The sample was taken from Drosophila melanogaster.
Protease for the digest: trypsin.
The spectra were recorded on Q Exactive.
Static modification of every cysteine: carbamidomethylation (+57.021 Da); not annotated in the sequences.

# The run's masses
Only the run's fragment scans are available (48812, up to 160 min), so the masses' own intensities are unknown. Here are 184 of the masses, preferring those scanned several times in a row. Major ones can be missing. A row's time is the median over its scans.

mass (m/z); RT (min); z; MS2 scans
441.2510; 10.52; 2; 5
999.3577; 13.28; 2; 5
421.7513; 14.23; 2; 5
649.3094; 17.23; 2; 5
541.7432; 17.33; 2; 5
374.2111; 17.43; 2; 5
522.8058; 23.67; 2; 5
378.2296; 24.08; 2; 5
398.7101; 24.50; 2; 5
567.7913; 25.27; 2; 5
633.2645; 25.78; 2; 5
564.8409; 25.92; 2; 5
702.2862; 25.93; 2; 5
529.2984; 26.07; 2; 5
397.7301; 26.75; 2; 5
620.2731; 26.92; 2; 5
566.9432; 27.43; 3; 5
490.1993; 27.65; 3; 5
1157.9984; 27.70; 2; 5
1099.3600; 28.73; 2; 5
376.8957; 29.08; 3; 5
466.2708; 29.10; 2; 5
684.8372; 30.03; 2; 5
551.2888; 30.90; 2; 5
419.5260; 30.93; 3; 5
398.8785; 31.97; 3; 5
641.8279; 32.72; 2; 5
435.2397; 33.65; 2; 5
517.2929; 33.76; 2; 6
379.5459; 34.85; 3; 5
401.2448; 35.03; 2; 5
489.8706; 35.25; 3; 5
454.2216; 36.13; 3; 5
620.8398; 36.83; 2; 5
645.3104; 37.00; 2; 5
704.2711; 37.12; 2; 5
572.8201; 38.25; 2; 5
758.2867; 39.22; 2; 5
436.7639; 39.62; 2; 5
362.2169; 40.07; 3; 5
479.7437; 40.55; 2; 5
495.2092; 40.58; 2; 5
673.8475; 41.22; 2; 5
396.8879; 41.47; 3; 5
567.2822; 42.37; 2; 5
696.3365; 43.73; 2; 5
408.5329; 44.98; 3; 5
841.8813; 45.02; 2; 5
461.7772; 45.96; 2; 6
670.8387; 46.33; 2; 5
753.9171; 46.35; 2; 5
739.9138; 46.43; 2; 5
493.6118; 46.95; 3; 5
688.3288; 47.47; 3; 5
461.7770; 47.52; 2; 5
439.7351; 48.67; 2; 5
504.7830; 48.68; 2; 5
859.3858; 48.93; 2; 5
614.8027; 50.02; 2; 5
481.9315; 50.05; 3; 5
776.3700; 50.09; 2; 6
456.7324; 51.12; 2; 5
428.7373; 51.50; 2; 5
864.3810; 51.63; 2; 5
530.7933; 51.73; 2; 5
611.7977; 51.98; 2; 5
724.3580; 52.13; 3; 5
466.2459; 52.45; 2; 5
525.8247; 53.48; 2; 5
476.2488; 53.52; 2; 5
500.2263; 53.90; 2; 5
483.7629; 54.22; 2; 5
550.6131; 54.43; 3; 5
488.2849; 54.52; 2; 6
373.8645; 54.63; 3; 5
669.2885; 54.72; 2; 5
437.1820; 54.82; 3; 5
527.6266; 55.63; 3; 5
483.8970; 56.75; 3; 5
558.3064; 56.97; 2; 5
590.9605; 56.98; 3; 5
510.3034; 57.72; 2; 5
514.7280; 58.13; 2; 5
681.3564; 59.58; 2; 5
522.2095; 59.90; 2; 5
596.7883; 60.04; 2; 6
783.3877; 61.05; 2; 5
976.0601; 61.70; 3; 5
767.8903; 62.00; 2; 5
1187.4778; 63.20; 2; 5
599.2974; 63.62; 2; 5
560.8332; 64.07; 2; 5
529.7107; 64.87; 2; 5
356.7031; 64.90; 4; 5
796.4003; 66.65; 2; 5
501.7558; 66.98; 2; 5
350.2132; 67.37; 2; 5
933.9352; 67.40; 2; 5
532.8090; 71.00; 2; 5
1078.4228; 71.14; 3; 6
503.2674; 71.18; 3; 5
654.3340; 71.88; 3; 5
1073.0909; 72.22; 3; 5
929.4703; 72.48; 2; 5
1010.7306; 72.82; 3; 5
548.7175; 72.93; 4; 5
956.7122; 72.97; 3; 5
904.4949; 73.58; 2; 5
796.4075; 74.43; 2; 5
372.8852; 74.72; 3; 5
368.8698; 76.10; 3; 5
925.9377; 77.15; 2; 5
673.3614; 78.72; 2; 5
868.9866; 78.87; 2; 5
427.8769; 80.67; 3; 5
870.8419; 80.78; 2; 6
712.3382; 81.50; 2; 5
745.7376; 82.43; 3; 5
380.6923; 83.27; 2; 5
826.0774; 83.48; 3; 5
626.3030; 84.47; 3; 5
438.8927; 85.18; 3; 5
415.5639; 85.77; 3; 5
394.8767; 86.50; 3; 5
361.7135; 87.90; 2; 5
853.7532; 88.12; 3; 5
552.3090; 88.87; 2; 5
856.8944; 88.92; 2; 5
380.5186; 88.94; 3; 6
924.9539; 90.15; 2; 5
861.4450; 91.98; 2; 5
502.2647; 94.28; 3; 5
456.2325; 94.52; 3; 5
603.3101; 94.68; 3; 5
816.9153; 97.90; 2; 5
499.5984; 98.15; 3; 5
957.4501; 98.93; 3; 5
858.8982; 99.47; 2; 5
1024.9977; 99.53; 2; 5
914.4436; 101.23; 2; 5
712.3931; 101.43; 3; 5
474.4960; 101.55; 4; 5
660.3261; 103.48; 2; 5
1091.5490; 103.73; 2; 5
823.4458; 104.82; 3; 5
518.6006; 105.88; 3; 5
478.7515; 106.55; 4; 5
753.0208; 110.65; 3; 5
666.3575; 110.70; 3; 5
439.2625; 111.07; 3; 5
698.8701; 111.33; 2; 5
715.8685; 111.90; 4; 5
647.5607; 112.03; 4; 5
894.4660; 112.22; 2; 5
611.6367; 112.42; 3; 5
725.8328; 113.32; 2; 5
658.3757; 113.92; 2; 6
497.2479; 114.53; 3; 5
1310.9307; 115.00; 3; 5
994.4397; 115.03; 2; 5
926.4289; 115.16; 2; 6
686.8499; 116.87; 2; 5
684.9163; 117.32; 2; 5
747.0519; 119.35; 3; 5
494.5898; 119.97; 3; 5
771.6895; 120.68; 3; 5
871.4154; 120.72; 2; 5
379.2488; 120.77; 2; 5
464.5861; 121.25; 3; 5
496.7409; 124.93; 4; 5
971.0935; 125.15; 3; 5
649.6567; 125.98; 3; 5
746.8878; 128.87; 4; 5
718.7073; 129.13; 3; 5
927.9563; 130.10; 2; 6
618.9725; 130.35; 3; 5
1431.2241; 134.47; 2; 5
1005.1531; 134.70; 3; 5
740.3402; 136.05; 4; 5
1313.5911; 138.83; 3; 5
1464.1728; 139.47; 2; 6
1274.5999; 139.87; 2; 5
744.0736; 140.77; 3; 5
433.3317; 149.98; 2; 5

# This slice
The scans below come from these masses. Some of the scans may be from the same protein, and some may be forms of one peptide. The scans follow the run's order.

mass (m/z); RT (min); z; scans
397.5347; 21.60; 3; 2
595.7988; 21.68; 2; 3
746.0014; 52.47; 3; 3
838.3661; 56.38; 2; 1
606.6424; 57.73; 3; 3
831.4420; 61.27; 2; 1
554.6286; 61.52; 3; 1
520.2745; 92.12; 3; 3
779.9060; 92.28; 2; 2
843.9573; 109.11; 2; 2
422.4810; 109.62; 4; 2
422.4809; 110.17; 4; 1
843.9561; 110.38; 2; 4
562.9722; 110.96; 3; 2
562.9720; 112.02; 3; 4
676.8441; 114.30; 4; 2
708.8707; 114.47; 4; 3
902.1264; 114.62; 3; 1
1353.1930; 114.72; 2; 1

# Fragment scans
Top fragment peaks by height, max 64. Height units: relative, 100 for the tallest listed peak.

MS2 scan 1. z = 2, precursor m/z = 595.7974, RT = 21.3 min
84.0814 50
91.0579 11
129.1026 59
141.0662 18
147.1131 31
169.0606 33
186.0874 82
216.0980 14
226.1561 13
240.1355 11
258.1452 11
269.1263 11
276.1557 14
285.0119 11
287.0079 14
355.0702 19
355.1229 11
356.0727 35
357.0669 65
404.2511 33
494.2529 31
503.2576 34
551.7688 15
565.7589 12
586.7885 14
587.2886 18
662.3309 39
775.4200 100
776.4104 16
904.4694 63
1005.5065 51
Possible identities:
1. ANTELEEKEK (high, 99%)
Source protein: Tropomyosin-2 (Tm2, P09491)
Peak annotations:
y6: 775.4200
b2: 186.0874
y7: 904.4694
y1-H2O: 129.1026
y8: 1005.5065
immonium K-NH3: 84.0814
y5: 662.3309
y8(2+): 503.2576
y3: 404.2511
b2-NH3: 169.0606
y1: 147.1131
y8-H2O(2+): 494.2529
precursor-NH3(2+): 587.2886
y9-NH3(2+): 551.7688
y2: 276.1557
precursor-H2O(2+): 586.7885
internal-NT: 216.0980
y2-H2O: 258.1452
b3-H2O: 269.1263

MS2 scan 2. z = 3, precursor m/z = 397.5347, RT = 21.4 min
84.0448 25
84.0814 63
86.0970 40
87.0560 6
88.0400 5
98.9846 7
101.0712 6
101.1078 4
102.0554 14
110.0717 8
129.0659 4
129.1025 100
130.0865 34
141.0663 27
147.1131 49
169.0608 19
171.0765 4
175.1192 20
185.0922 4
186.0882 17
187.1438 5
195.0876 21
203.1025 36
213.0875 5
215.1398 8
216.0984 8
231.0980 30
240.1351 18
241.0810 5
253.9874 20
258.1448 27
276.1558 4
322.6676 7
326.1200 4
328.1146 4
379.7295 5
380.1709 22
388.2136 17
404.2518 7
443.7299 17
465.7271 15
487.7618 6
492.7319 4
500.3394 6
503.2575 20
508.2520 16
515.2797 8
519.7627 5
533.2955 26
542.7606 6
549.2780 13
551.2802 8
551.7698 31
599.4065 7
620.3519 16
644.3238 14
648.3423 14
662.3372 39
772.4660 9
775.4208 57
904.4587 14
Same neutral mass as scan 1, at another charge and at about the same time. The peaks in common include that scan's b2, y1, y2, y3, y5, y6, y7 and y8(2+).
Possible identities:
1. ANTELEEKEK (high, 99%)
Source protein: Tropomyosin-2 (Tm2, P09491)
Peak annotations:
y1-H2O: 129.1025
immonium K-NH3: 84.0814
y6: 775.4208
y1: 147.1131
immonium L/I: 86.0970
y5: 662.3372
internal-TE-CO: 203.1025
y1-NH3: 130.0865
y9-NH3(2+): 551.7698
internal-TE: 231.0980
y2-H2O: 258.1448
y4: 533.2955
immonium E-H2O: 84.0448
y8(2+): 503.2575
b2-NH3: 169.0608
y6(2+): 388.2136
b2: 186.0882
y7-H2O(2+): 443.7299
y7: 904.4587
y5-H2O: 644.3238
immonium E: 102.0554
internal-NT: 216.0984
y9-H2O(2+): 551.2802
y4-H2O: 515.2797
y3: 404.2518
y5-H2O(2+): 322.6676
immonium N: 87.0560
internal-TE-H2O: 213.0875
y2: 276.1558
immonium K: 101.1078

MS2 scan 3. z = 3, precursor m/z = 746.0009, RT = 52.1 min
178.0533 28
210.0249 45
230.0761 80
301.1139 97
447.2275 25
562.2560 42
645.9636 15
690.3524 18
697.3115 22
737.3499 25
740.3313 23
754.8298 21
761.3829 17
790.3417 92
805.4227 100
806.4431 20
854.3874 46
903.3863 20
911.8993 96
Possible identities:
1. DNAIDKADTCENQAKDANSR (high, 99%)
Source protein: Tropomyosin-2 (Tm2, P09491)
Peak annotations:
b3: 301.1139
y16(2+): 911.8993
y14(2+): 790.3417
b2: 230.0761
y15(2+): 854.3874
y5: 562.2560
y4: 447.2275
precursor-NH3(3+): 740.3313
y12(2+): 697.3115
y13(2+): 754.8298
y16-NH3(2+): 903.3863
y6: 690.3524
y7: 761.3829
y17(3+): 645.9636

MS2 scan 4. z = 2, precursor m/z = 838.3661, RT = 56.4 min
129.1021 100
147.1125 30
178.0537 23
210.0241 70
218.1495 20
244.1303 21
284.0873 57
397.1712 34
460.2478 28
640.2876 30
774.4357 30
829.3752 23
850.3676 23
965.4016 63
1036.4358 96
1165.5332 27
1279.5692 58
Possible identities:
1. DN[Ammonia-loss]AIDKADTCENQAK (medium, 70%)
Source protein: Tropomyosin-2 (Tm2, P09491), if the peptide is right
Peak annotations:
y1-H2O: 129.1021
y9: 1036.4358
y8: 965.4016
y11: 1279.5692
b3: 284.0873
b4: 397.1712
b6: 640.2876
y1: 147.1125
y4: 460.2478
y7: 850.3676
internal-DK: 244.1303
y2: 218.1495

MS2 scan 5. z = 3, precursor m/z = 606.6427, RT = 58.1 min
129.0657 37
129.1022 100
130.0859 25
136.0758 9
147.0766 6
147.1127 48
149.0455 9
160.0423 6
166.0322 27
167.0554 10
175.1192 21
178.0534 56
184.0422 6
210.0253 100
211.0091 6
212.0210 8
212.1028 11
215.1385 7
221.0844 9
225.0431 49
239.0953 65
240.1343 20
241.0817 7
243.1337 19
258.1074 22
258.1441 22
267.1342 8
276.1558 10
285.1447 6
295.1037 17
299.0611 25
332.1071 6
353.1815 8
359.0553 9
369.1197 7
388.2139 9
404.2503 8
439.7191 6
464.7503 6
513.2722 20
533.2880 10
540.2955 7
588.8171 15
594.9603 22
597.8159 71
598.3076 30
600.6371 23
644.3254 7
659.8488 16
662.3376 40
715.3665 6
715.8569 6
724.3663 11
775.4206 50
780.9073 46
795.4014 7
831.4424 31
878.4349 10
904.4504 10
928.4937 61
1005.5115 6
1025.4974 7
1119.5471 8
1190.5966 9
Compared with scan 2, the neutral mass is about 627.32 Da heavier. Shared peaks include that scan's y1, y2, y3, y4, y5, y6, y6(2+) and y7.
Possible identities:
1. EQLEKANTELEEKEK (high, 99%)
Source protein: Tropomyosin-2 (Tm2, P09491)
Peak annotations:
y1-H2O: 129.1022
y6: 775.4206
y1: 147.1127
y13(2+): 780.9073
y5: 662.3376
y1-NH3: 130.0859
precursor-H2O(3+): 600.6371
b2: 258.1074
y2-H2O: 258.1441
y11(2+): 659.8488
y12(2+): 724.3663
y4: 533.2880
y7: 904.4504
y2: 276.1558
y6(2+): 388.2139
y10: 1190.5966
b3-H2O: 353.1815
y3: 404.2503
y9: 1119.5471
b2-NH3: 241.0817
b9-H2O: 1025.4974
b7-H2O: 795.4014
y5-H2O: 644.3254
y12-H2O(2+): 715.3665
y12-NH3(2+): 715.8569
y8: 1005.5115

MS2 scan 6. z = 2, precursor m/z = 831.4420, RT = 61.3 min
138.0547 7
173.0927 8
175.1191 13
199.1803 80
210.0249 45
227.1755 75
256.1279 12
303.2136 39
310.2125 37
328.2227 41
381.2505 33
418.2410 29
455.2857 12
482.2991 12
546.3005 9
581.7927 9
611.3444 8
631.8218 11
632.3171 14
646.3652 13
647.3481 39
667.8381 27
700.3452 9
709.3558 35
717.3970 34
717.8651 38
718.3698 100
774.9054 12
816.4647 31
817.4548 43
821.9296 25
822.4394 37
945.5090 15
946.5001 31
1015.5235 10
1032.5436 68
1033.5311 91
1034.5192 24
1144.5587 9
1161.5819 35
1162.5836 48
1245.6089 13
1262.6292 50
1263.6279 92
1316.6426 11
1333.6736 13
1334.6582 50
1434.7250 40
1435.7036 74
Possible identities:
1. LLTATESEVATQN[Deamidated]RK (high, 99%)
Source protein: Tropomyosin-2 (Tm2, P09491)
Peak annotations:
y11: 1263.6279
y9: 1033.5311
a2: 199.1803
b2: 227.1755
y13: 1435.7036
y12: 1334.6582
y10: 1162.5836
y7: 817.4548
b3: 328.2227
y2: 303.2136
y5: 647.3481
b3-H2O: 310.2125
precursor-H2O(2+): 822.4394
y13-H2O(2+): 709.3558
b4-H2O: 381.2505
y8: 946.5001
y3: 418.2410
y12(2+): 667.8381
y11(2+): 632.3171
y11-H2O: 1245.6089
b5-H2O: 482.2991
y14(2+): 774.9054
y12-H2O: 1316.6426
b10: 1015.5235
y10(2+): 581.7927
y10-H2O: 1144.5587
y4: 546.3005
b6-H2O: 611.3444
internal-TA: 173.0927

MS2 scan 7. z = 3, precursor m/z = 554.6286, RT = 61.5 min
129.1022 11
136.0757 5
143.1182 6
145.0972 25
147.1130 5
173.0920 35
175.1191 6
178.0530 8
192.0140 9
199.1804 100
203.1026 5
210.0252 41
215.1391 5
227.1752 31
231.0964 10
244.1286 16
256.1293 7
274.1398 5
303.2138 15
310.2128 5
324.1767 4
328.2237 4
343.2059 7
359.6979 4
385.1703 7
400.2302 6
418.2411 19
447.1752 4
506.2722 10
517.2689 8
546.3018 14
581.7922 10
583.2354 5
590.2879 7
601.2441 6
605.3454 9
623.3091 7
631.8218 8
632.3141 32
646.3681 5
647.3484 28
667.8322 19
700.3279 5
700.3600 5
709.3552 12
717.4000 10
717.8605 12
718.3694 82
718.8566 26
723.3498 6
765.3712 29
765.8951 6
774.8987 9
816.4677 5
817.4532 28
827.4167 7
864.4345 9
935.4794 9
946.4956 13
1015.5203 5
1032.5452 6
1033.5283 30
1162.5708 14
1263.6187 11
Same neutral mass as scan 6, at another charge and at about the same time. Recurring here: scan 6's y8, y9, y10, y10(2+), y11, y11(2+), y12(2+) and y14(2+).
Possible identities:
1. LLTATESEVATQN[Deamidated]RK (high, 98%)
Source protein: Tropomyosin-2 (Tm2, P09491)
Peak annotations:
a2: 199.1804
internal-TA: 173.0920
y11(2+): 632.3141
b2: 227.1752
y9: 1033.5283
y5: 647.3484
y7: 817.4532
internal-TA-CO: 145.0972
y3: 418.2411
y12(2+): 667.8322
y2: 303.2138
y10: 1162.5708
y4: 546.3018
y8: 946.4956
y13-H2O(2+): 709.3552
y1-H2O: 129.1022
y11: 1263.6187
y10(2+): 581.7922
internal-TE: 231.0964
y14(2+): 774.8987
y9(2+): 517.2689
y11-H2O(2+): 623.3091
internal-TAT-H2O: 256.1293
b8-H2O: 827.4167
y3-H2O: 400.2302
y14-H2O(2+): 765.8951
internal-TAT: 274.1398
internal-TE-CO: 203.1026
y1: 147.1130
internal-LT: 215.1391
b3-H2O: 310.2128
y6(2+): 359.6979
internal-TESE: 447.1752
y5(2+): 324.1767
b3: 328.2237

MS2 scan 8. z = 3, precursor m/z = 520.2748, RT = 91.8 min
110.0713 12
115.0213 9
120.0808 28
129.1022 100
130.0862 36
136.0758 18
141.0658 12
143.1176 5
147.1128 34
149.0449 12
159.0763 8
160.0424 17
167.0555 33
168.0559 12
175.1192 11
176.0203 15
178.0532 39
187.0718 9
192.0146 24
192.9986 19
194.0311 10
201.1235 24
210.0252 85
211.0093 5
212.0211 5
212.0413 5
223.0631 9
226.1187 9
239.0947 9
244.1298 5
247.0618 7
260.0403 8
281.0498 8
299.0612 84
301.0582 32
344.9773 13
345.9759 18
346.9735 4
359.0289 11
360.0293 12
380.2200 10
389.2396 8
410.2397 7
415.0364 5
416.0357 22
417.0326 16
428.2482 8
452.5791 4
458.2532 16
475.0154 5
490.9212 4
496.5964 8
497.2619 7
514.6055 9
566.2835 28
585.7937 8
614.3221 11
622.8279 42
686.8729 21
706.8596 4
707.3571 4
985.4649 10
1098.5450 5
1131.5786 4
Possible identities:
1. ADKLNEEVRDLEK (high, 99%)
Source protein: Tropomyosin-2 (Tm2, P09491)
Peak annotations:
y1-H2O: 129.1022
y10(2+): 622.8279
y1-NH3: 130.0862
y1: 147.1128
y9(2+): 566.2835
y11(2+): 686.8729
y11(3+): 458.2532
y10-NH3(2+): 614.3221
y6(2+): 380.2200
b2: 187.0718
precursor-NH3(3+): 514.6055
b10(2+): 585.7937
b4: 428.2482
y3: 389.2396
y12(3+): 496.5964
a2: 159.0763
b4-H2O: 410.2397
b12(2+) 13C: 707.3571
b12(2+): 706.8596
y9: 1131.5786

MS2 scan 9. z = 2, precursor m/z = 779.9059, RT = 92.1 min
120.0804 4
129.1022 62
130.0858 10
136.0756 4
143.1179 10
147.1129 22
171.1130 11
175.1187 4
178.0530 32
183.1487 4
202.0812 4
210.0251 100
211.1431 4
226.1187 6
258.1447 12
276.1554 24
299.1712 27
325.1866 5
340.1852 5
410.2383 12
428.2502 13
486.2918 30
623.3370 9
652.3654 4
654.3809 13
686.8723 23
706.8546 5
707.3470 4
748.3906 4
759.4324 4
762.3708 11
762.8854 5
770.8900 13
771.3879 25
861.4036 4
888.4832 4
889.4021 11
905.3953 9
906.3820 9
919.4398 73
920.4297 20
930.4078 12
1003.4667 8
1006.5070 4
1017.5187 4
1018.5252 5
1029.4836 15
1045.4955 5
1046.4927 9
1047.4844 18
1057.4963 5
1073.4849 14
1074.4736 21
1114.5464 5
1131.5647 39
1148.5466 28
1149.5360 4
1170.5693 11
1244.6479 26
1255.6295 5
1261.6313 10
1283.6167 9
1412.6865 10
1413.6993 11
The same neutral mass as scan 8, in a different charge state and at about the same time. Shared peaks include that scan's b4, b12(2+), y1, y9 and y11(2+).
Possible identities:
1. ADKLNEEVRDLEK (high, 99%)
Source protein: Tropomyosin-2 (Tm2, P09491)
Peak annotations:
y1-H2O: 129.1022
y9: 1131.5647
y10: 1244.6479
precursor-NH3(2+): 771.3879
y2: 276.1554
y11(2+): 686.8723
y1: 147.1129
b4: 428.2502
y2-H2O: 258.1447
b4-H2O: 410.2383
b10: 1170.5693
y1-NH3: 130.0858
y9-NH3: 1114.5464
b12(2+): 706.8546
y8 13C: 1018.5252
y8: 1017.5187
y7: 888.4832
y6: 759.4324
Likely also present: GLQLTQPNTNNFGR, charge 2, m/z 780.40; its peaks: b2 171.1130, y1 175.1187, b3 299.1712, y8 919.4398, y10 1148.5466, y11 1261.6313

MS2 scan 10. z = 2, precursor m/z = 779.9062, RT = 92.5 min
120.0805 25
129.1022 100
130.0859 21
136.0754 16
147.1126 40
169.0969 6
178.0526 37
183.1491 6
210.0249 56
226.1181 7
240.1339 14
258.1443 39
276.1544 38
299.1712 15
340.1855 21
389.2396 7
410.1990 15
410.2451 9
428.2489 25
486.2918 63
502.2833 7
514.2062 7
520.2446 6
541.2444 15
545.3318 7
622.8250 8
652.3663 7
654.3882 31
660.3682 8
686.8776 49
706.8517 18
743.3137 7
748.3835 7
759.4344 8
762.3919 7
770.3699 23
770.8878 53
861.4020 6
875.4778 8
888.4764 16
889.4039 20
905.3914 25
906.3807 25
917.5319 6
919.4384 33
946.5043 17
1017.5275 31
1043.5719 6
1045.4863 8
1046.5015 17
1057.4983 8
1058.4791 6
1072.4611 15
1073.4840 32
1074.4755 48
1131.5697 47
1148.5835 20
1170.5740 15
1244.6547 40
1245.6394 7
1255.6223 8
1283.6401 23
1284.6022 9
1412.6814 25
The same precursor as scan 9 and at about the same time. Shared peaks include scan 9's y1, y2, y6, y7, y8, y9, y10 and y11(2+).
Possible identities:
1. ADKLNEEVRDLEK (high, 99%)
Source protein: Tropomyosin-2 (Tm2, P09491)
Peak annotations:
y1-H2O: 129.1022
y11(2+): 686.8776
y9: 1131.5697
y10: 1244.6547
y1: 147.1126
y2-H2O: 258.1443
y2: 276.1544
y8: 1017.5275
b4: 428.2489
b12: 1412.6814
b11: 1283.6401
y1-NH3: 130.0859
b12(2+): 706.8517
y7: 888.4764
b10: 1170.5740
b4-H2O: 410.2451
y5: 660.3682
y10(2+): 622.8250
y6: 759.4344
y3: 389.2396

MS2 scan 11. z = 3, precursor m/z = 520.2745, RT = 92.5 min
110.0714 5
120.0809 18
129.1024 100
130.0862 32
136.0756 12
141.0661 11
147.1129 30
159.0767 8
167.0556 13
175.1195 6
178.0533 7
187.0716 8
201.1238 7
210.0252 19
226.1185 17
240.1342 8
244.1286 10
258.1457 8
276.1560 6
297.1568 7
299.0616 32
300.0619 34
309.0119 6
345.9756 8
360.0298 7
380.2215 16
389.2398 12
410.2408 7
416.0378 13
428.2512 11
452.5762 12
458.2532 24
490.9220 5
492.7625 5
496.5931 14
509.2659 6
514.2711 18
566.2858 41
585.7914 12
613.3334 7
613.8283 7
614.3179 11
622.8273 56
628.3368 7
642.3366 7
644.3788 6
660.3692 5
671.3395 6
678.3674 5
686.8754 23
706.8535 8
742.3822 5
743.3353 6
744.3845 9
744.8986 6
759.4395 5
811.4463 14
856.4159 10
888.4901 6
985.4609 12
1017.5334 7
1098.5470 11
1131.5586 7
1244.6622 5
The same precursor as scan 8. The peaks in common include that scan's y3, y6(2+), y9, y9(2+), y10(2+), y11(2+), y11(3+) and y12(3+).
Possible identities:
1. ADKLNEEVRDLEK (high, 99%)
Source protein: Tropomyosin-2 (Tm2, P09491)
Peak annotations:
y1-H2O: 129.1024
y10(2+): 622.8273
y9(2+): 566.2858
y1-NH3: 130.0862
y1: 147.1129
y11(3+): 458.2532
y11(2+): 686.8754
precursor-H2O(3+): 514.2711
y6(2+): 380.2215
y12(3+): 496.5931
b10(2+): 585.7914
y3: 389.2398
b4: 428.2512
y10-NH3(2+): 614.3179
internal-DK: 244.1286
y12(2+): 744.3845
a2: 159.0767
b12(2+): 706.8535
y2-H2O: 258.1457
b2: 187.0716
b11(2+): 642.3366
y9: 1131.5586
b4-H2O: 410.2408
y10-H2O(2+): 613.8283
y8: 1017.5334
b3-H2O: 297.1568
y7: 888.4901
y8(2+): 509.2659
y2: 276.1560
b6: 671.3395
y6: 759.4395
y11-NH3(2+): 678.3674
y10: 1244.6622
y5: 660.3692

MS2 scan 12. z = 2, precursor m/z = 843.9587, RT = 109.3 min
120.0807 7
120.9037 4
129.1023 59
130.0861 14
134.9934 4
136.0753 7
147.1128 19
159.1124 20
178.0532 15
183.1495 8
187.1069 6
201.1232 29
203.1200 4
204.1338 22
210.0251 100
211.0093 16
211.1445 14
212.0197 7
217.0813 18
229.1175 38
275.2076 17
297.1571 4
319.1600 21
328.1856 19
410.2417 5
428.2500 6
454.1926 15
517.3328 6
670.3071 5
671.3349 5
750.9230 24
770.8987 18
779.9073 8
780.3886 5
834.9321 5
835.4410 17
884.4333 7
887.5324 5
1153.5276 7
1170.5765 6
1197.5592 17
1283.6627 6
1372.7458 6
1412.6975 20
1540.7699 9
Relative to scan 8, this peptide measures about 128.10 Da heavier. Shared peaks include scan 8's b4 and y1. Shifted by that mass, divided by the ion's charge: scan 8's b12(2+) to 770.8987 (b13(2+) here), y3 to 517.3328 (y4 here), y11(2+) to 750.9230 (y12(2+) here).
Possible identities:
1. ADKLNEEVRDLEKK (high, 99%)
Source protein: Tropomyosin-2 (Tm2, P09491)
Peak annotations:
y1-H2O: 129.1023
y12(2+): 750.9230
b12: 1412.6975
y1: 147.1128
b13(2+): 770.8987
y2: 275.2076
precursor-NH3(2+): 835.4410
y1-NH3: 130.0861
b10: 1170.5765
b4: 428.2500
y11: 1372.7458
b11: 1283.6627
y4: 517.3328
y7: 887.5324
b6: 671.3349
b4-H2O: 410.2417
b3-H2O: 297.1571

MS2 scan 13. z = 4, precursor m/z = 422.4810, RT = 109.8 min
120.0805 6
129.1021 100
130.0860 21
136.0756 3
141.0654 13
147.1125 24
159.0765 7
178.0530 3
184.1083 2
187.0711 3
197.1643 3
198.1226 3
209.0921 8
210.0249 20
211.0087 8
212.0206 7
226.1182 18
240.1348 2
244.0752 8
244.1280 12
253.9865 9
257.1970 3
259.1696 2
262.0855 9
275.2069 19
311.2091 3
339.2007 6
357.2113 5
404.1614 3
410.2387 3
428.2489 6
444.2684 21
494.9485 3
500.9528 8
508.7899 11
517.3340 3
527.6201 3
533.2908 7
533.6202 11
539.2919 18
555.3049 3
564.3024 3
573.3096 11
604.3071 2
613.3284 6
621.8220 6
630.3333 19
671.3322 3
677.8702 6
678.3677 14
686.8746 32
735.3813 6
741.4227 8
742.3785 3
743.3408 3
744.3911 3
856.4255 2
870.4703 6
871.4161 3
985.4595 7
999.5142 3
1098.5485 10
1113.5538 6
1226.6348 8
Same neutral mass as scan 12, in a different charge state and at about the same time. Recurring here: that scan's b4, b6, y1, y2 and y4.
Possible identities:
1. ADKLNEEVRDLEKK (high, 99%)
Source protein: Tropomyosin-2 (Tm2, P09491)
Peak annotations:
y1-H2O: 129.1021
y11(2+): 686.8746
y1: 147.1125
y7(2+): 444.2684
y1-NH3: 130.0860
y2: 275.2069
y10(2+): 630.3333
y13(3+): 539.2919
internal-DK: 244.1280
y8(2+): 508.7899
y9(2+): 573.3096
y12(3+): 500.9528
a2: 159.0765
b4: 428.2489
y11-H2O(2+): 677.8702
y10-NH3(2+): 621.8220
internal-DKL: 357.2113
b2: 187.0711
y2-H2O: 257.1970
y9-H2O(2+): 564.3024
y4: 517.3340
b6: 671.3322
b4-H2O: 410.2387
y4(2+): 259.1696

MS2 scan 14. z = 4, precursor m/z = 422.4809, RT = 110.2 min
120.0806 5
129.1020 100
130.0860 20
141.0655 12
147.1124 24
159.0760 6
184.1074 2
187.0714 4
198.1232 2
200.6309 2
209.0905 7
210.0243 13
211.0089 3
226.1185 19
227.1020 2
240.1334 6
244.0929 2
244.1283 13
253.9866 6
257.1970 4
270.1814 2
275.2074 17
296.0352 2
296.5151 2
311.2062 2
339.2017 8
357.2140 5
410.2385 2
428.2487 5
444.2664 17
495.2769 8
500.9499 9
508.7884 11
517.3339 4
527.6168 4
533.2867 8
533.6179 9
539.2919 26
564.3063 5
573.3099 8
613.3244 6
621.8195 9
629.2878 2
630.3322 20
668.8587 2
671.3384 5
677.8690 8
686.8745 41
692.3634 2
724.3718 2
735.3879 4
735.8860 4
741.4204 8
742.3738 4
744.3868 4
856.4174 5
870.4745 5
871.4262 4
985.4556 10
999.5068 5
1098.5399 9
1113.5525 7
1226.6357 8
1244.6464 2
Same precursor as scan 13 and at about the same time. The peaks in common include that scan's y4, y7(2+), y8(2+), y9(2+), y10(2+), y11(2+), y12(3+) and y13(3+).
Possible identities:
1. ADKLNEEVRDLEKK (high, 99%)
Source protein: Tropomyosin-2 (Tm2, P09491)
Peak annotations:
y1-H2O: 129.1020
y11(2+): 686.8745
y13(3+): 539.2919
y1: 147.1124
y10(2+): 630.3322
y1-NH3: 130.0860
y7(2+): 444.2664
y2: 275.2074
internal-DK: 244.1283
y8(2+): 508.7884
y10-NH3(2+): 621.8195
y12(3+): 500.9499
y11-H2O(2+): 677.8690
y9(2+): 573.3099
a2: 159.0760
b6: 671.3384
b4: 428.2487
internal-DKL: 357.2140
y9-H2O(2+): 564.3063
b2: 187.0714
y2-H2O: 257.1970
y4: 517.3339
b4-H2O: 410.2385
y7(3+): 296.5151
internal-NE: 244.0929

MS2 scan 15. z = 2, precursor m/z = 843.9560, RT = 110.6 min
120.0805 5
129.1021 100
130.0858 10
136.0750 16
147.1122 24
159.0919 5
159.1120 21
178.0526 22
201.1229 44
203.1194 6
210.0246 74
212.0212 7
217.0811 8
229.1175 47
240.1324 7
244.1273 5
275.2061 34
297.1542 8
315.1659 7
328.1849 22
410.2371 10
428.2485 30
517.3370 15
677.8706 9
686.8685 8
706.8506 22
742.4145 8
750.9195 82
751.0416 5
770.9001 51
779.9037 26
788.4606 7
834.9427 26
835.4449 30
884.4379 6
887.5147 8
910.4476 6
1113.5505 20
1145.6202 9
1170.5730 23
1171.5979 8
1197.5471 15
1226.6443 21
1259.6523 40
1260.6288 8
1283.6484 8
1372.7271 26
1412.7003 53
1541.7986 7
The same neutral mass as scan 13, at another charge. Recurring here: that scan's b4, y1, y2, y4 and y11(2+).
Possible identities:
1. ADKLNEEVRDLEKK (high, 99%)
Source protein: Tropomyosin-2 (Tm2, P09491)
Peak annotations:
y1-H2O: 129.1021
y12(2+): 750.9195
b12: 1412.7003
b13(2+): 770.9001
internal-EV: 229.1175
internal-EV-CO: 201.1229
y10: 1259.6523
y2: 275.2061
precursor-NH3(2+): 835.4449
b4: 428.2485
y11: 1372.7271
precursor-H2O(2+): 834.9427
y1: 147.1122
b10: 1170.5730
b12(2+): 706.8506
y4: 517.3370
y1-NH3: 130.0858
b4-H2O: 410.2371
y9: 1145.6202
y11-H2O(2+): 677.8706
b3-H2O: 297.1542
y12-NH3(2+): 742.4145
b11: 1283.6484
y7: 887.5147
y11(2+): 686.8685
b3: 315.1659
y6: 788.4606
internal-DK: 244.1273

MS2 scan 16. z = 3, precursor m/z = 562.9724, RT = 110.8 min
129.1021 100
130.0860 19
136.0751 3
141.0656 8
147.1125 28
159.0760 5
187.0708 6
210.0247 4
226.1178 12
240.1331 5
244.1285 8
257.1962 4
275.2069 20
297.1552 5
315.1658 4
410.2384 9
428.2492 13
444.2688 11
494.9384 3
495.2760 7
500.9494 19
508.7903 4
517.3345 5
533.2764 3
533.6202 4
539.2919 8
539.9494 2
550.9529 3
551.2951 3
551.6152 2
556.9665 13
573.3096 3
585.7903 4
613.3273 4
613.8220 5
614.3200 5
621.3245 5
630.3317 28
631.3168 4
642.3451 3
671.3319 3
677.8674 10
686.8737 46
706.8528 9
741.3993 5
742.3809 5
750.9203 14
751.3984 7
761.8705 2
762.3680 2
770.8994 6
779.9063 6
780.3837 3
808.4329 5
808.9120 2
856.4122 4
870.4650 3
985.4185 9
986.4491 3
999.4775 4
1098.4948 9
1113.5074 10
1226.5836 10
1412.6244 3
The same neutral mass as scan 13, in a different charge state. Shared peaks include that scan's y4, y7(2+), y8(2+), y9(2+), y10(2+), y11(2+), y12(3+) and y13(3+).
Possible identities:
1. ADKLNEEVRDLEKK (high, 99%)
Source protein: Tropomyosin-2 (Tm2, P09491)
Peak annotations:
y1-H2O: 129.1021
y11(2+): 686.8737
y10(2+): 630.3317
y1: 147.1125
y2: 275.2069
y1-NH3: 130.0860
y12(3+): 500.9494
y12(2+): 750.9203
precursor-H2O(3+): 556.9665
b4: 428.2492
y7(2+): 444.2688
y11-H2O(2+): 677.8674
b12(2+): 706.8528
b4-H2O: 410.2384
internal-DK: 244.1285
y13(3+): 539.2919
b2: 187.0708
b13(2+): 770.8994
b3-H2O: 297.1552
y10-H2O(2+): 621.3245
y13(2+): 808.4329
a2: 159.0760
y4: 517.3345
b10(2+): 585.7903
b3: 315.1658
y2-H2O: 257.1962
y8(2+): 508.7903
b6: 671.3319
y9(2+): 573.3096

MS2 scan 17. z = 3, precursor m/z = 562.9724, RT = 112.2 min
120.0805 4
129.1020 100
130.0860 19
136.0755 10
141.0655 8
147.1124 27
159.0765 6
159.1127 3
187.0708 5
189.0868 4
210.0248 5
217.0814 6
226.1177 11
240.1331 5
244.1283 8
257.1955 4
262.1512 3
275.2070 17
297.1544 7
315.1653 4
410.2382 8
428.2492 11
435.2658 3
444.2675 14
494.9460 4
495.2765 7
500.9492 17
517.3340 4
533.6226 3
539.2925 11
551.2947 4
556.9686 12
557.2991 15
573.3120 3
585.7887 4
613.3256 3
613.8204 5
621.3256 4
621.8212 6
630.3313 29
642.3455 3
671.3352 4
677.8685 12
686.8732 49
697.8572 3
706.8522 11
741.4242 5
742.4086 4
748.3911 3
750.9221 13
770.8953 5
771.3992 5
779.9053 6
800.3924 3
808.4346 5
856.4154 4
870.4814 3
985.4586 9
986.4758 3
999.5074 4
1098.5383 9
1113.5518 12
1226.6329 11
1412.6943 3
The same precursor as scan 16. The peaks in common include scan 16's y7(2+), y9(2+), y10(2+), y11(2+), y12(2+), y12(3+), y13(2+) and y13(3+).
Possible identities:
1. ADKLNEEVRDLEKK (high, 99%)
Source protein: Tropomyosin-2 (Tm2, P09491)
Peak annotations:
y1-H2O: 129.1020
y11(2+): 686.8732
y10(2+): 630.3313
y1: 147.1124
y1-NH3: 130.0860
y2: 275.2070
y12(3+): 500.9492
precursor-NH3(3+): 557.2991
y7(2+): 444.2675
y12(2+): 750.9221
precursor-H2O(3+): 556.9686
y11-H2O(2+): 677.8685
b12(2+): 706.8522
y13(3+): 539.2925
b4: 428.2492
b4-H2O: 410.2382
internal-DK: 244.1283
b3-H2O: 297.1544
a2: 159.0765
y10-NH3(2+): 621.8212
b2: 187.0708
b13(2+) 13C: 771.3992
y13(2+): 808.4346
b13(2+): 770.8953
y12-NH3(2+): 742.4086
b10(2+): 585.7887
y4: 517.3340
y2-H2O: 257.1955
b3: 315.1653
b6: 671.3352
y10-H2O(2+): 621.3256
y9(2+): 573.3120
b12: 1412.6943
y7-H2O(2+): 435.2658

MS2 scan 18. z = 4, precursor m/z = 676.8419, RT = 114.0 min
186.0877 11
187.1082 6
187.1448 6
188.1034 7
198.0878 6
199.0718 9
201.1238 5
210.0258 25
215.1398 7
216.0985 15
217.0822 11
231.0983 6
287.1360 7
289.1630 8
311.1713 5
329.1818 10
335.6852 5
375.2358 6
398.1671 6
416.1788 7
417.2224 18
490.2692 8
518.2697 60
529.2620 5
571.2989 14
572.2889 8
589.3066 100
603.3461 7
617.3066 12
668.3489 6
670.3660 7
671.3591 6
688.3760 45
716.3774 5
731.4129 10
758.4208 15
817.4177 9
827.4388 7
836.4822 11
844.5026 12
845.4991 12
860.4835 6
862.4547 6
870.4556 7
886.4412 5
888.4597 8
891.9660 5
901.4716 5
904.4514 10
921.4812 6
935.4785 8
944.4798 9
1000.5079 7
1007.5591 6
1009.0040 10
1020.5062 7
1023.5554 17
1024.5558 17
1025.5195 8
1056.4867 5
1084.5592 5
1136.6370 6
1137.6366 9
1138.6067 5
Possible identities:
1. ANTELEEKEKLLTATESEVATQNR (fairly high, 90%)
Source protein: Tropomyosin-2 (Tm2, P09491)
Peak annotations:
y5: 589.3066
y4: 518.2697
y6: 688.3760
y3: 417.2224
internal-NT: 216.0985
y5-H2O: 571.2989
internal-ES: 217.0822
b2: 186.0877
b18(2+): 1009.0040
y8: 904.4514
b17(2+): 944.4798
y7: 817.4177
internal-ES-H2O: 199.0718
b17-H2O(2+): 935.4785
y2: 289.1630
internal-LT: 215.1398
b4: 416.1788
b3: 287.1360
y6-H2O: 670.3660
b15-H2O(2+): 827.4388
internal-NT-CO: 188.1034
internal-TE: 231.0983
b4-H2O: 398.1671
internal-LT-CO: 187.1448
internal-NT-H2O: 198.0878
b5: 529.2620
y6-H2O(2+): 335.6852
y8-H2O: 886.4412
b16-H2O(2+): 891.9660

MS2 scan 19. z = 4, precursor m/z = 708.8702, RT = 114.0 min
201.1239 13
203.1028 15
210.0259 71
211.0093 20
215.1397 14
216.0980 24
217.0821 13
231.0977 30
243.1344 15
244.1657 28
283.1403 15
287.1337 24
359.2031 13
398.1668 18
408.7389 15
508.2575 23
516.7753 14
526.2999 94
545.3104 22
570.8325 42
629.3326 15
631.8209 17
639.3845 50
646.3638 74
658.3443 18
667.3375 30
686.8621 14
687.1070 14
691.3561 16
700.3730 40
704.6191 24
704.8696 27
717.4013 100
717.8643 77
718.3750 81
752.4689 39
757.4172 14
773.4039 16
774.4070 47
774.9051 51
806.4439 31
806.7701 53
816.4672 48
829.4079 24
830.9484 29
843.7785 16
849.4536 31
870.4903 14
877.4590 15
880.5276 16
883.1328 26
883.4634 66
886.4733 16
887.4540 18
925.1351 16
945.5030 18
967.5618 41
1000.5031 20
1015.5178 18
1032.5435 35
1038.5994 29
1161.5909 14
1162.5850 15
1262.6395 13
Possible identities:
1. ANTELEEKEKLLTATESEVATQNRK (high, 99%)
Source protein: Tropomyosin-2 (Tm2, P09491)
Peak annotations:
y6: 717.4013
y13(2+): 717.8643
y5: 646.3638
y23(3+) 13C: 883.4634
y14(2+) 13C: 774.9051
y7: 816.4672
y14(2+): 774.4070
y6-NH3: 700.3730
y9: 1032.5435
y22(3+): 849.4536
y21(3+): 806.4439
y12(2+): 667.3375
internal-TE: 231.0977
y15(2+): 830.9484
precursor-NH3(4+) 13C: 704.8696
y23(3+): 883.1328
b3: 287.1337
internal-NT: 216.0980
precursor-NH3(4+): 704.6191
y9-NH3(2+): 508.2575
y4: 545.3104
b18-NH3(2+): 1000.5031
y9-NH3: 1015.5178
y8: 945.5030
y12-H2O(2+): 658.3443
b4-H2O: 398.1668
y11(2+): 631.8209
b12-NH3(2+): 691.3561
y16-NH3(2+): 886.4733
y7(2+): 408.7389
y5-NH3: 629.3326
internal-TE-CO: 203.1028
y10 13C: 1162.5850
internal-EL: 243.1344
internal-LT: 215.1397
y10: 1161.5909
y9(2+): 516.7753
y11: 1262.6395
y6(2+): 359.2031
internal-ES: 217.0821

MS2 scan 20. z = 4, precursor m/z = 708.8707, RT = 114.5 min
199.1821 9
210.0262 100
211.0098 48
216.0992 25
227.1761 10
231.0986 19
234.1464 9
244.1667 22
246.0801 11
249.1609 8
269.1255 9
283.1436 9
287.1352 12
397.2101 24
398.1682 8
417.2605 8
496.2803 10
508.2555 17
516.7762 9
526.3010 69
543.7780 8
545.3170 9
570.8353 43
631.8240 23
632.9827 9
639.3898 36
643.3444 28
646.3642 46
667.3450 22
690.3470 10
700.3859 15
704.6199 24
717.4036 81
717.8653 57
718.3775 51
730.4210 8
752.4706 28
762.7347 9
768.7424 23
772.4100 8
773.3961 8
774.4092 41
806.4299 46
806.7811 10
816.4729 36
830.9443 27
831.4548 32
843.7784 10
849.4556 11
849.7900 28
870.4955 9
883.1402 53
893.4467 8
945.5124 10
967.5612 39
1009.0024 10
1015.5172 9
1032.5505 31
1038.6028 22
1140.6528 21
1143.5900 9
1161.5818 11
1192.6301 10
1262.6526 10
Same precursor as scan 19 and at about the same time. The peaks in common include scan 19's y11(2+), y12(2+), y13(2+), y14(2+), y15(2+), y21(3+), y22(3+) and y23(3+).
Possible identities:
1. ANTELEEKEKLLTATESEVATQNRK (high, 99%)
Source protein: Tropomyosin-2 (Tm2, P09491)
Peak annotations:
y6: 717.4036
y13(2+): 717.8653
y23(3+): 883.1402
y5: 646.3642
y21(3+): 806.4299
y14(2+): 774.4092
y7: 816.4729
y9: 1032.5505
b11(2+): 643.3444
y22(3+) 13C: 849.7900
y15(2+): 830.9443
internal-NT: 216.0992
precursor-NH3(4+): 704.6199
y11(2+): 631.8240
y20(3+): 768.7424
y12(2+): 667.3450
internal-TE: 231.0986
y9-NH3(2+): 508.2555
y6-NH3: 700.3859
b3: 287.1352
y10: 1161.5818
y22(3+): 849.4556
y8: 945.5124
b18(2+): 1009.0024
internal-LL: 227.1761
y11: 1262.6526
b3-H2O: 269.1255
y4: 545.3170
internal-LL-CO: 199.1821
y9(2+): 516.7762
y10-H2O: 1143.5900
y9-NH3: 1015.5172
y3: 417.2605
b4-H2O: 398.1682

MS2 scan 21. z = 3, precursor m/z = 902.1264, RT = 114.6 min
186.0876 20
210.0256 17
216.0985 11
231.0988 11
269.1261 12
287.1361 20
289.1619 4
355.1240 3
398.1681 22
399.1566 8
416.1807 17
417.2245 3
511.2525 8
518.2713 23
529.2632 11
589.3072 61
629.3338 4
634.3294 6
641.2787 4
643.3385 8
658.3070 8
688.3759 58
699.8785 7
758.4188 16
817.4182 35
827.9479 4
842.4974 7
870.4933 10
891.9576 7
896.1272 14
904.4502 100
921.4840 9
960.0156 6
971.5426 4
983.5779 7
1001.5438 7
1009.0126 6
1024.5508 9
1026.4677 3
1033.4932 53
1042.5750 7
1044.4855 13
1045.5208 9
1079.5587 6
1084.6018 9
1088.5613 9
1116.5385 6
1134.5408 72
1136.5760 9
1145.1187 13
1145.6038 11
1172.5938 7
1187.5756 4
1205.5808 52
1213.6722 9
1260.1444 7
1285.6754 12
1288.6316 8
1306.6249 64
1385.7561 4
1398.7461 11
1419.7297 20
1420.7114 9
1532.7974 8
The same neutral mass as scan 18, at another charge. The peaks in common include that scan's b18(2+), y2, y3, y4, y5, y6, y7 and y8.
Possible identities:
1. ANTELEEKEKLLTATESEVATQNR (high, 99%)
Source protein: Tropomyosin-2 (Tm2, P09491)
Peak annotations:
y8: 904.4502
y10: 1134.5408
y12: 1306.6249
y5: 589.3072
y6: 688.3759
y9: 1033.4932
y11: 1205.5808
y7: 817.4182
y4: 518.2713
b4-H2O: 398.1681
b2: 186.0876
b3: 287.1361
b4: 416.1807
precursor-H2O(3+): 896.1272
b9: 1044.4855
b11: 1285.6754
b3-H2O: 269.1261
internal-NT: 216.0985
b12: 1398.7461
b5: 529.2632
internal-TE: 231.0988
y19(2+): 1088.5613
b11(2+): 643.3385
y14: 1532.7974
b4-NH3: 399.1566
b6: 658.3070
y12-H2O: 1288.6316
b5-H2O: 511.2525
b16-H2O(2+): 891.9576
b12(2+): 699.8785
b10: 1172.5938
y22(2+): 1260.1444
b11-H2O(2+): 634.3294
y19-H2O(2+): 1079.5587
y10-H2O: 1116.5385
b18(2+): 1009.0126
y2: 289.1619
y11-H2O: 1187.5756
b6-NH3: 641.2787
b9-H2O: 1026.4677
y3: 417.2245

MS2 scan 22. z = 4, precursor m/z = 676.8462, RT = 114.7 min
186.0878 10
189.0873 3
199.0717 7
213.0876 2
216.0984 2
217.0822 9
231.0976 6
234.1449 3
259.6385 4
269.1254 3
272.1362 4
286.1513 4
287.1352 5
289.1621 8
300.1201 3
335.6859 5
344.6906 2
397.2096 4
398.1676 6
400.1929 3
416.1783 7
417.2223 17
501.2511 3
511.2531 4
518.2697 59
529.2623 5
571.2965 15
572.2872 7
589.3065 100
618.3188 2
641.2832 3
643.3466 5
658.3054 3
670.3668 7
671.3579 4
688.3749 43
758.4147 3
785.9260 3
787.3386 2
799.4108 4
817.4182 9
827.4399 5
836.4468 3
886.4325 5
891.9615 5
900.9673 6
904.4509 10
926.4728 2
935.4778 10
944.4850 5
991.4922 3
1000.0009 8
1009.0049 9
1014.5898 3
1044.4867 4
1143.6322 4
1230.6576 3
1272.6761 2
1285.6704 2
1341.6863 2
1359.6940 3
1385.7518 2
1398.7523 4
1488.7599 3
The same neutral mass as scan 21, at another charge and at about the same time. Shared peaks include scan 21's b18(2+), y2, y3, y4, y5, y6, y7 and y8.
Possible identities:
1. ANTELEEKEKLLTATESEVATQNR (high, 99%)
Source protein: Tropomyosin-2 (Tm2, P09491)
Peak annotations:
y5: 589.3065
y4: 518.2697
y6: 688.3749
y3: 417.2223
y5-H2O: 571.2965
y8: 904.4509
b17-H2O(2+): 935.4778
b2: 186.0878
y7: 817.4182
b18(2+): 1009.0049
internal-ES: 217.0822
b18-H2O(2+): 1000.0009
y2: 289.1621
internal-ES-H2O: 199.0717
b4: 416.1783
y6-H2O: 670.3668
b4-H2O: 398.1676
internal-TE: 231.0976
b16(2+): 900.9673
b3: 287.1352
y6-H2O(2+): 335.6859
b17(2+): 944.4850
b5: 529.2623
b15-H2O(2+): 827.4399
y8-H2O: 886.4325
b16-H2O(2+): 891.9615
b5-H2O: 511.2531
y7-H2O: 799.4108
b12: 1398.7523
b9: 1044.4867
y5-H2O(2+): 286.1513
y2-NH3: 272.1362
y4(2+): 259.6385
y3-NH3: 400.1929
b6: 658.3054
b6-NH3: 641.2832
b15(2+): 836.4468
internal-ES-CO: 189.0873
b3-H2O: 269.1254
b14(2+): 785.9260
y6(2+): 344.6906
b11: 1285.6704
internal-NT: 216.0984
internal-TE-H2O: 213.0876

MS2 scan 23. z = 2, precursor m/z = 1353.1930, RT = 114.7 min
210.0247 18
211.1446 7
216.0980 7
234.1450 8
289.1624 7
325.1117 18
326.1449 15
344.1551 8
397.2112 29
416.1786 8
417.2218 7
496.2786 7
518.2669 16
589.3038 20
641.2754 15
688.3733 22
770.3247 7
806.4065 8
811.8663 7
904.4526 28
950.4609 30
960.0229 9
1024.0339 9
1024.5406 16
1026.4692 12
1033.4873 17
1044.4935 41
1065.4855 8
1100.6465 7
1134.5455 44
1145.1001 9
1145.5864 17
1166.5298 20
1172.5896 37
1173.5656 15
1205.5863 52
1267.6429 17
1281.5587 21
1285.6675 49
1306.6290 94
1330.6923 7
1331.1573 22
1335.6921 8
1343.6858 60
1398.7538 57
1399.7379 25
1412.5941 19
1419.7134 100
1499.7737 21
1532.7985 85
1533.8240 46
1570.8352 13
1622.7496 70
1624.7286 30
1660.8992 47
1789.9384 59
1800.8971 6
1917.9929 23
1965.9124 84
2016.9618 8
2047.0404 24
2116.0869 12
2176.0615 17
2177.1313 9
Possible identities:
1. ANTELEEKEKLLTATESEVATQNR picked at isotope +1 (high, 99%)
Source protein: Tropomyosin-2 (Tm2, P09491)
Peak annotations:
y13: 1419.7134
y12: 1306.6290
y14: 1532.7985
precursor-H2O(2+): 1343.6858
y16: 1789.9384
b12: 1398.7538
y11: 1205.5863
b11: 1285.6675
y15: 1660.8992
y10: 1134.5455
b9: 1044.4935
b10: 1172.5896
y8: 904.4526
y18: 2047.0404
y17: 1917.9929
y6: 688.3733
b13: 1499.7737
y5: 589.3038
b11-H2O: 1267.6429
y9: 1033.4873
y18(2+) 13C: 1024.5406
y4: 518.2669
b6-NH3: 641.2754
internal-TQN-H2O: 326.1449
b14: 1570.8352
b19: 2116.0869
b9-H2O: 1026.4692
y18(2+): 1024.0339
y20(2+): 1145.1001
internal-TQN: 344.1551
b18: 2016.9618
b4: 416.1786
y3: 417.2218
y2: 289.1624
b7-NH3: 770.3247
internal-NT: 216.0980
b16: 1800.8971

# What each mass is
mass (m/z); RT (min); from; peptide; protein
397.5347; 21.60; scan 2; ANTELEEKEK; Tm2
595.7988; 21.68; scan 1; ANTELEEKEK; Tm2
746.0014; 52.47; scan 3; DNAIDKADTCENQAKDANSR; Tm2
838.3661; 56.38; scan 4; DN[Ammonia-loss]AIDKADTCENQAK (uncertain); Tm2, if the peptide is right
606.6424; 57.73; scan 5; EQLEKANTELEEKEK; Tm2
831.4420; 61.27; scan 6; LLTATESEVATQN[Deamidated]RK; Tm2
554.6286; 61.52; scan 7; LLTATESEVATQN[Deamidated]RK; Tm2
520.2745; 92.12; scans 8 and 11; ADKLNEEVRDLEK; Tm2
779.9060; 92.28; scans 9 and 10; ADKLNEEVRDLEK; Tm2
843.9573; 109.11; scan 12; ADKLNEEVRDLEKK; Tm2
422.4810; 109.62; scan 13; ADKLNEEVRDLEKK; Tm2
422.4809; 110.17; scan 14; ADKLNEEVRDLEKK; Tm2
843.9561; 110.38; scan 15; ADKLNEEVRDLEKK; Tm2
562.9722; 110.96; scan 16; ADKLNEEVRDLEKK; Tm2
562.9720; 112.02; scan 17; ADKLNEEVRDLEKK; Tm2
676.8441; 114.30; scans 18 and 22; ANTELEEKEKLLTATESEVATQNR; Tm2
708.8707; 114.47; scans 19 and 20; ANTELEEKEKLLTATESEVATQNRK; Tm2
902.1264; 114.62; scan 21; ANTELEEKEKLLTATESEVATQNR; Tm2
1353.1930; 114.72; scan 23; ANTELEEKEKLLTATESEVATQNR picked at isotope +1; Tm2

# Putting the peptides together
- Scans 1, 2, 3, 5, 6, 7, 8, 9, 10, 11, 12, 13, 14, 15, 16, 17, 18, 19, 20, 21, 22 and 23: 8 peptides of Tropomyosin-2 (Tm2, P09491). These scans cover residues 16-49 and 62-91 of its 284 residues. Scan 4 may belong here too.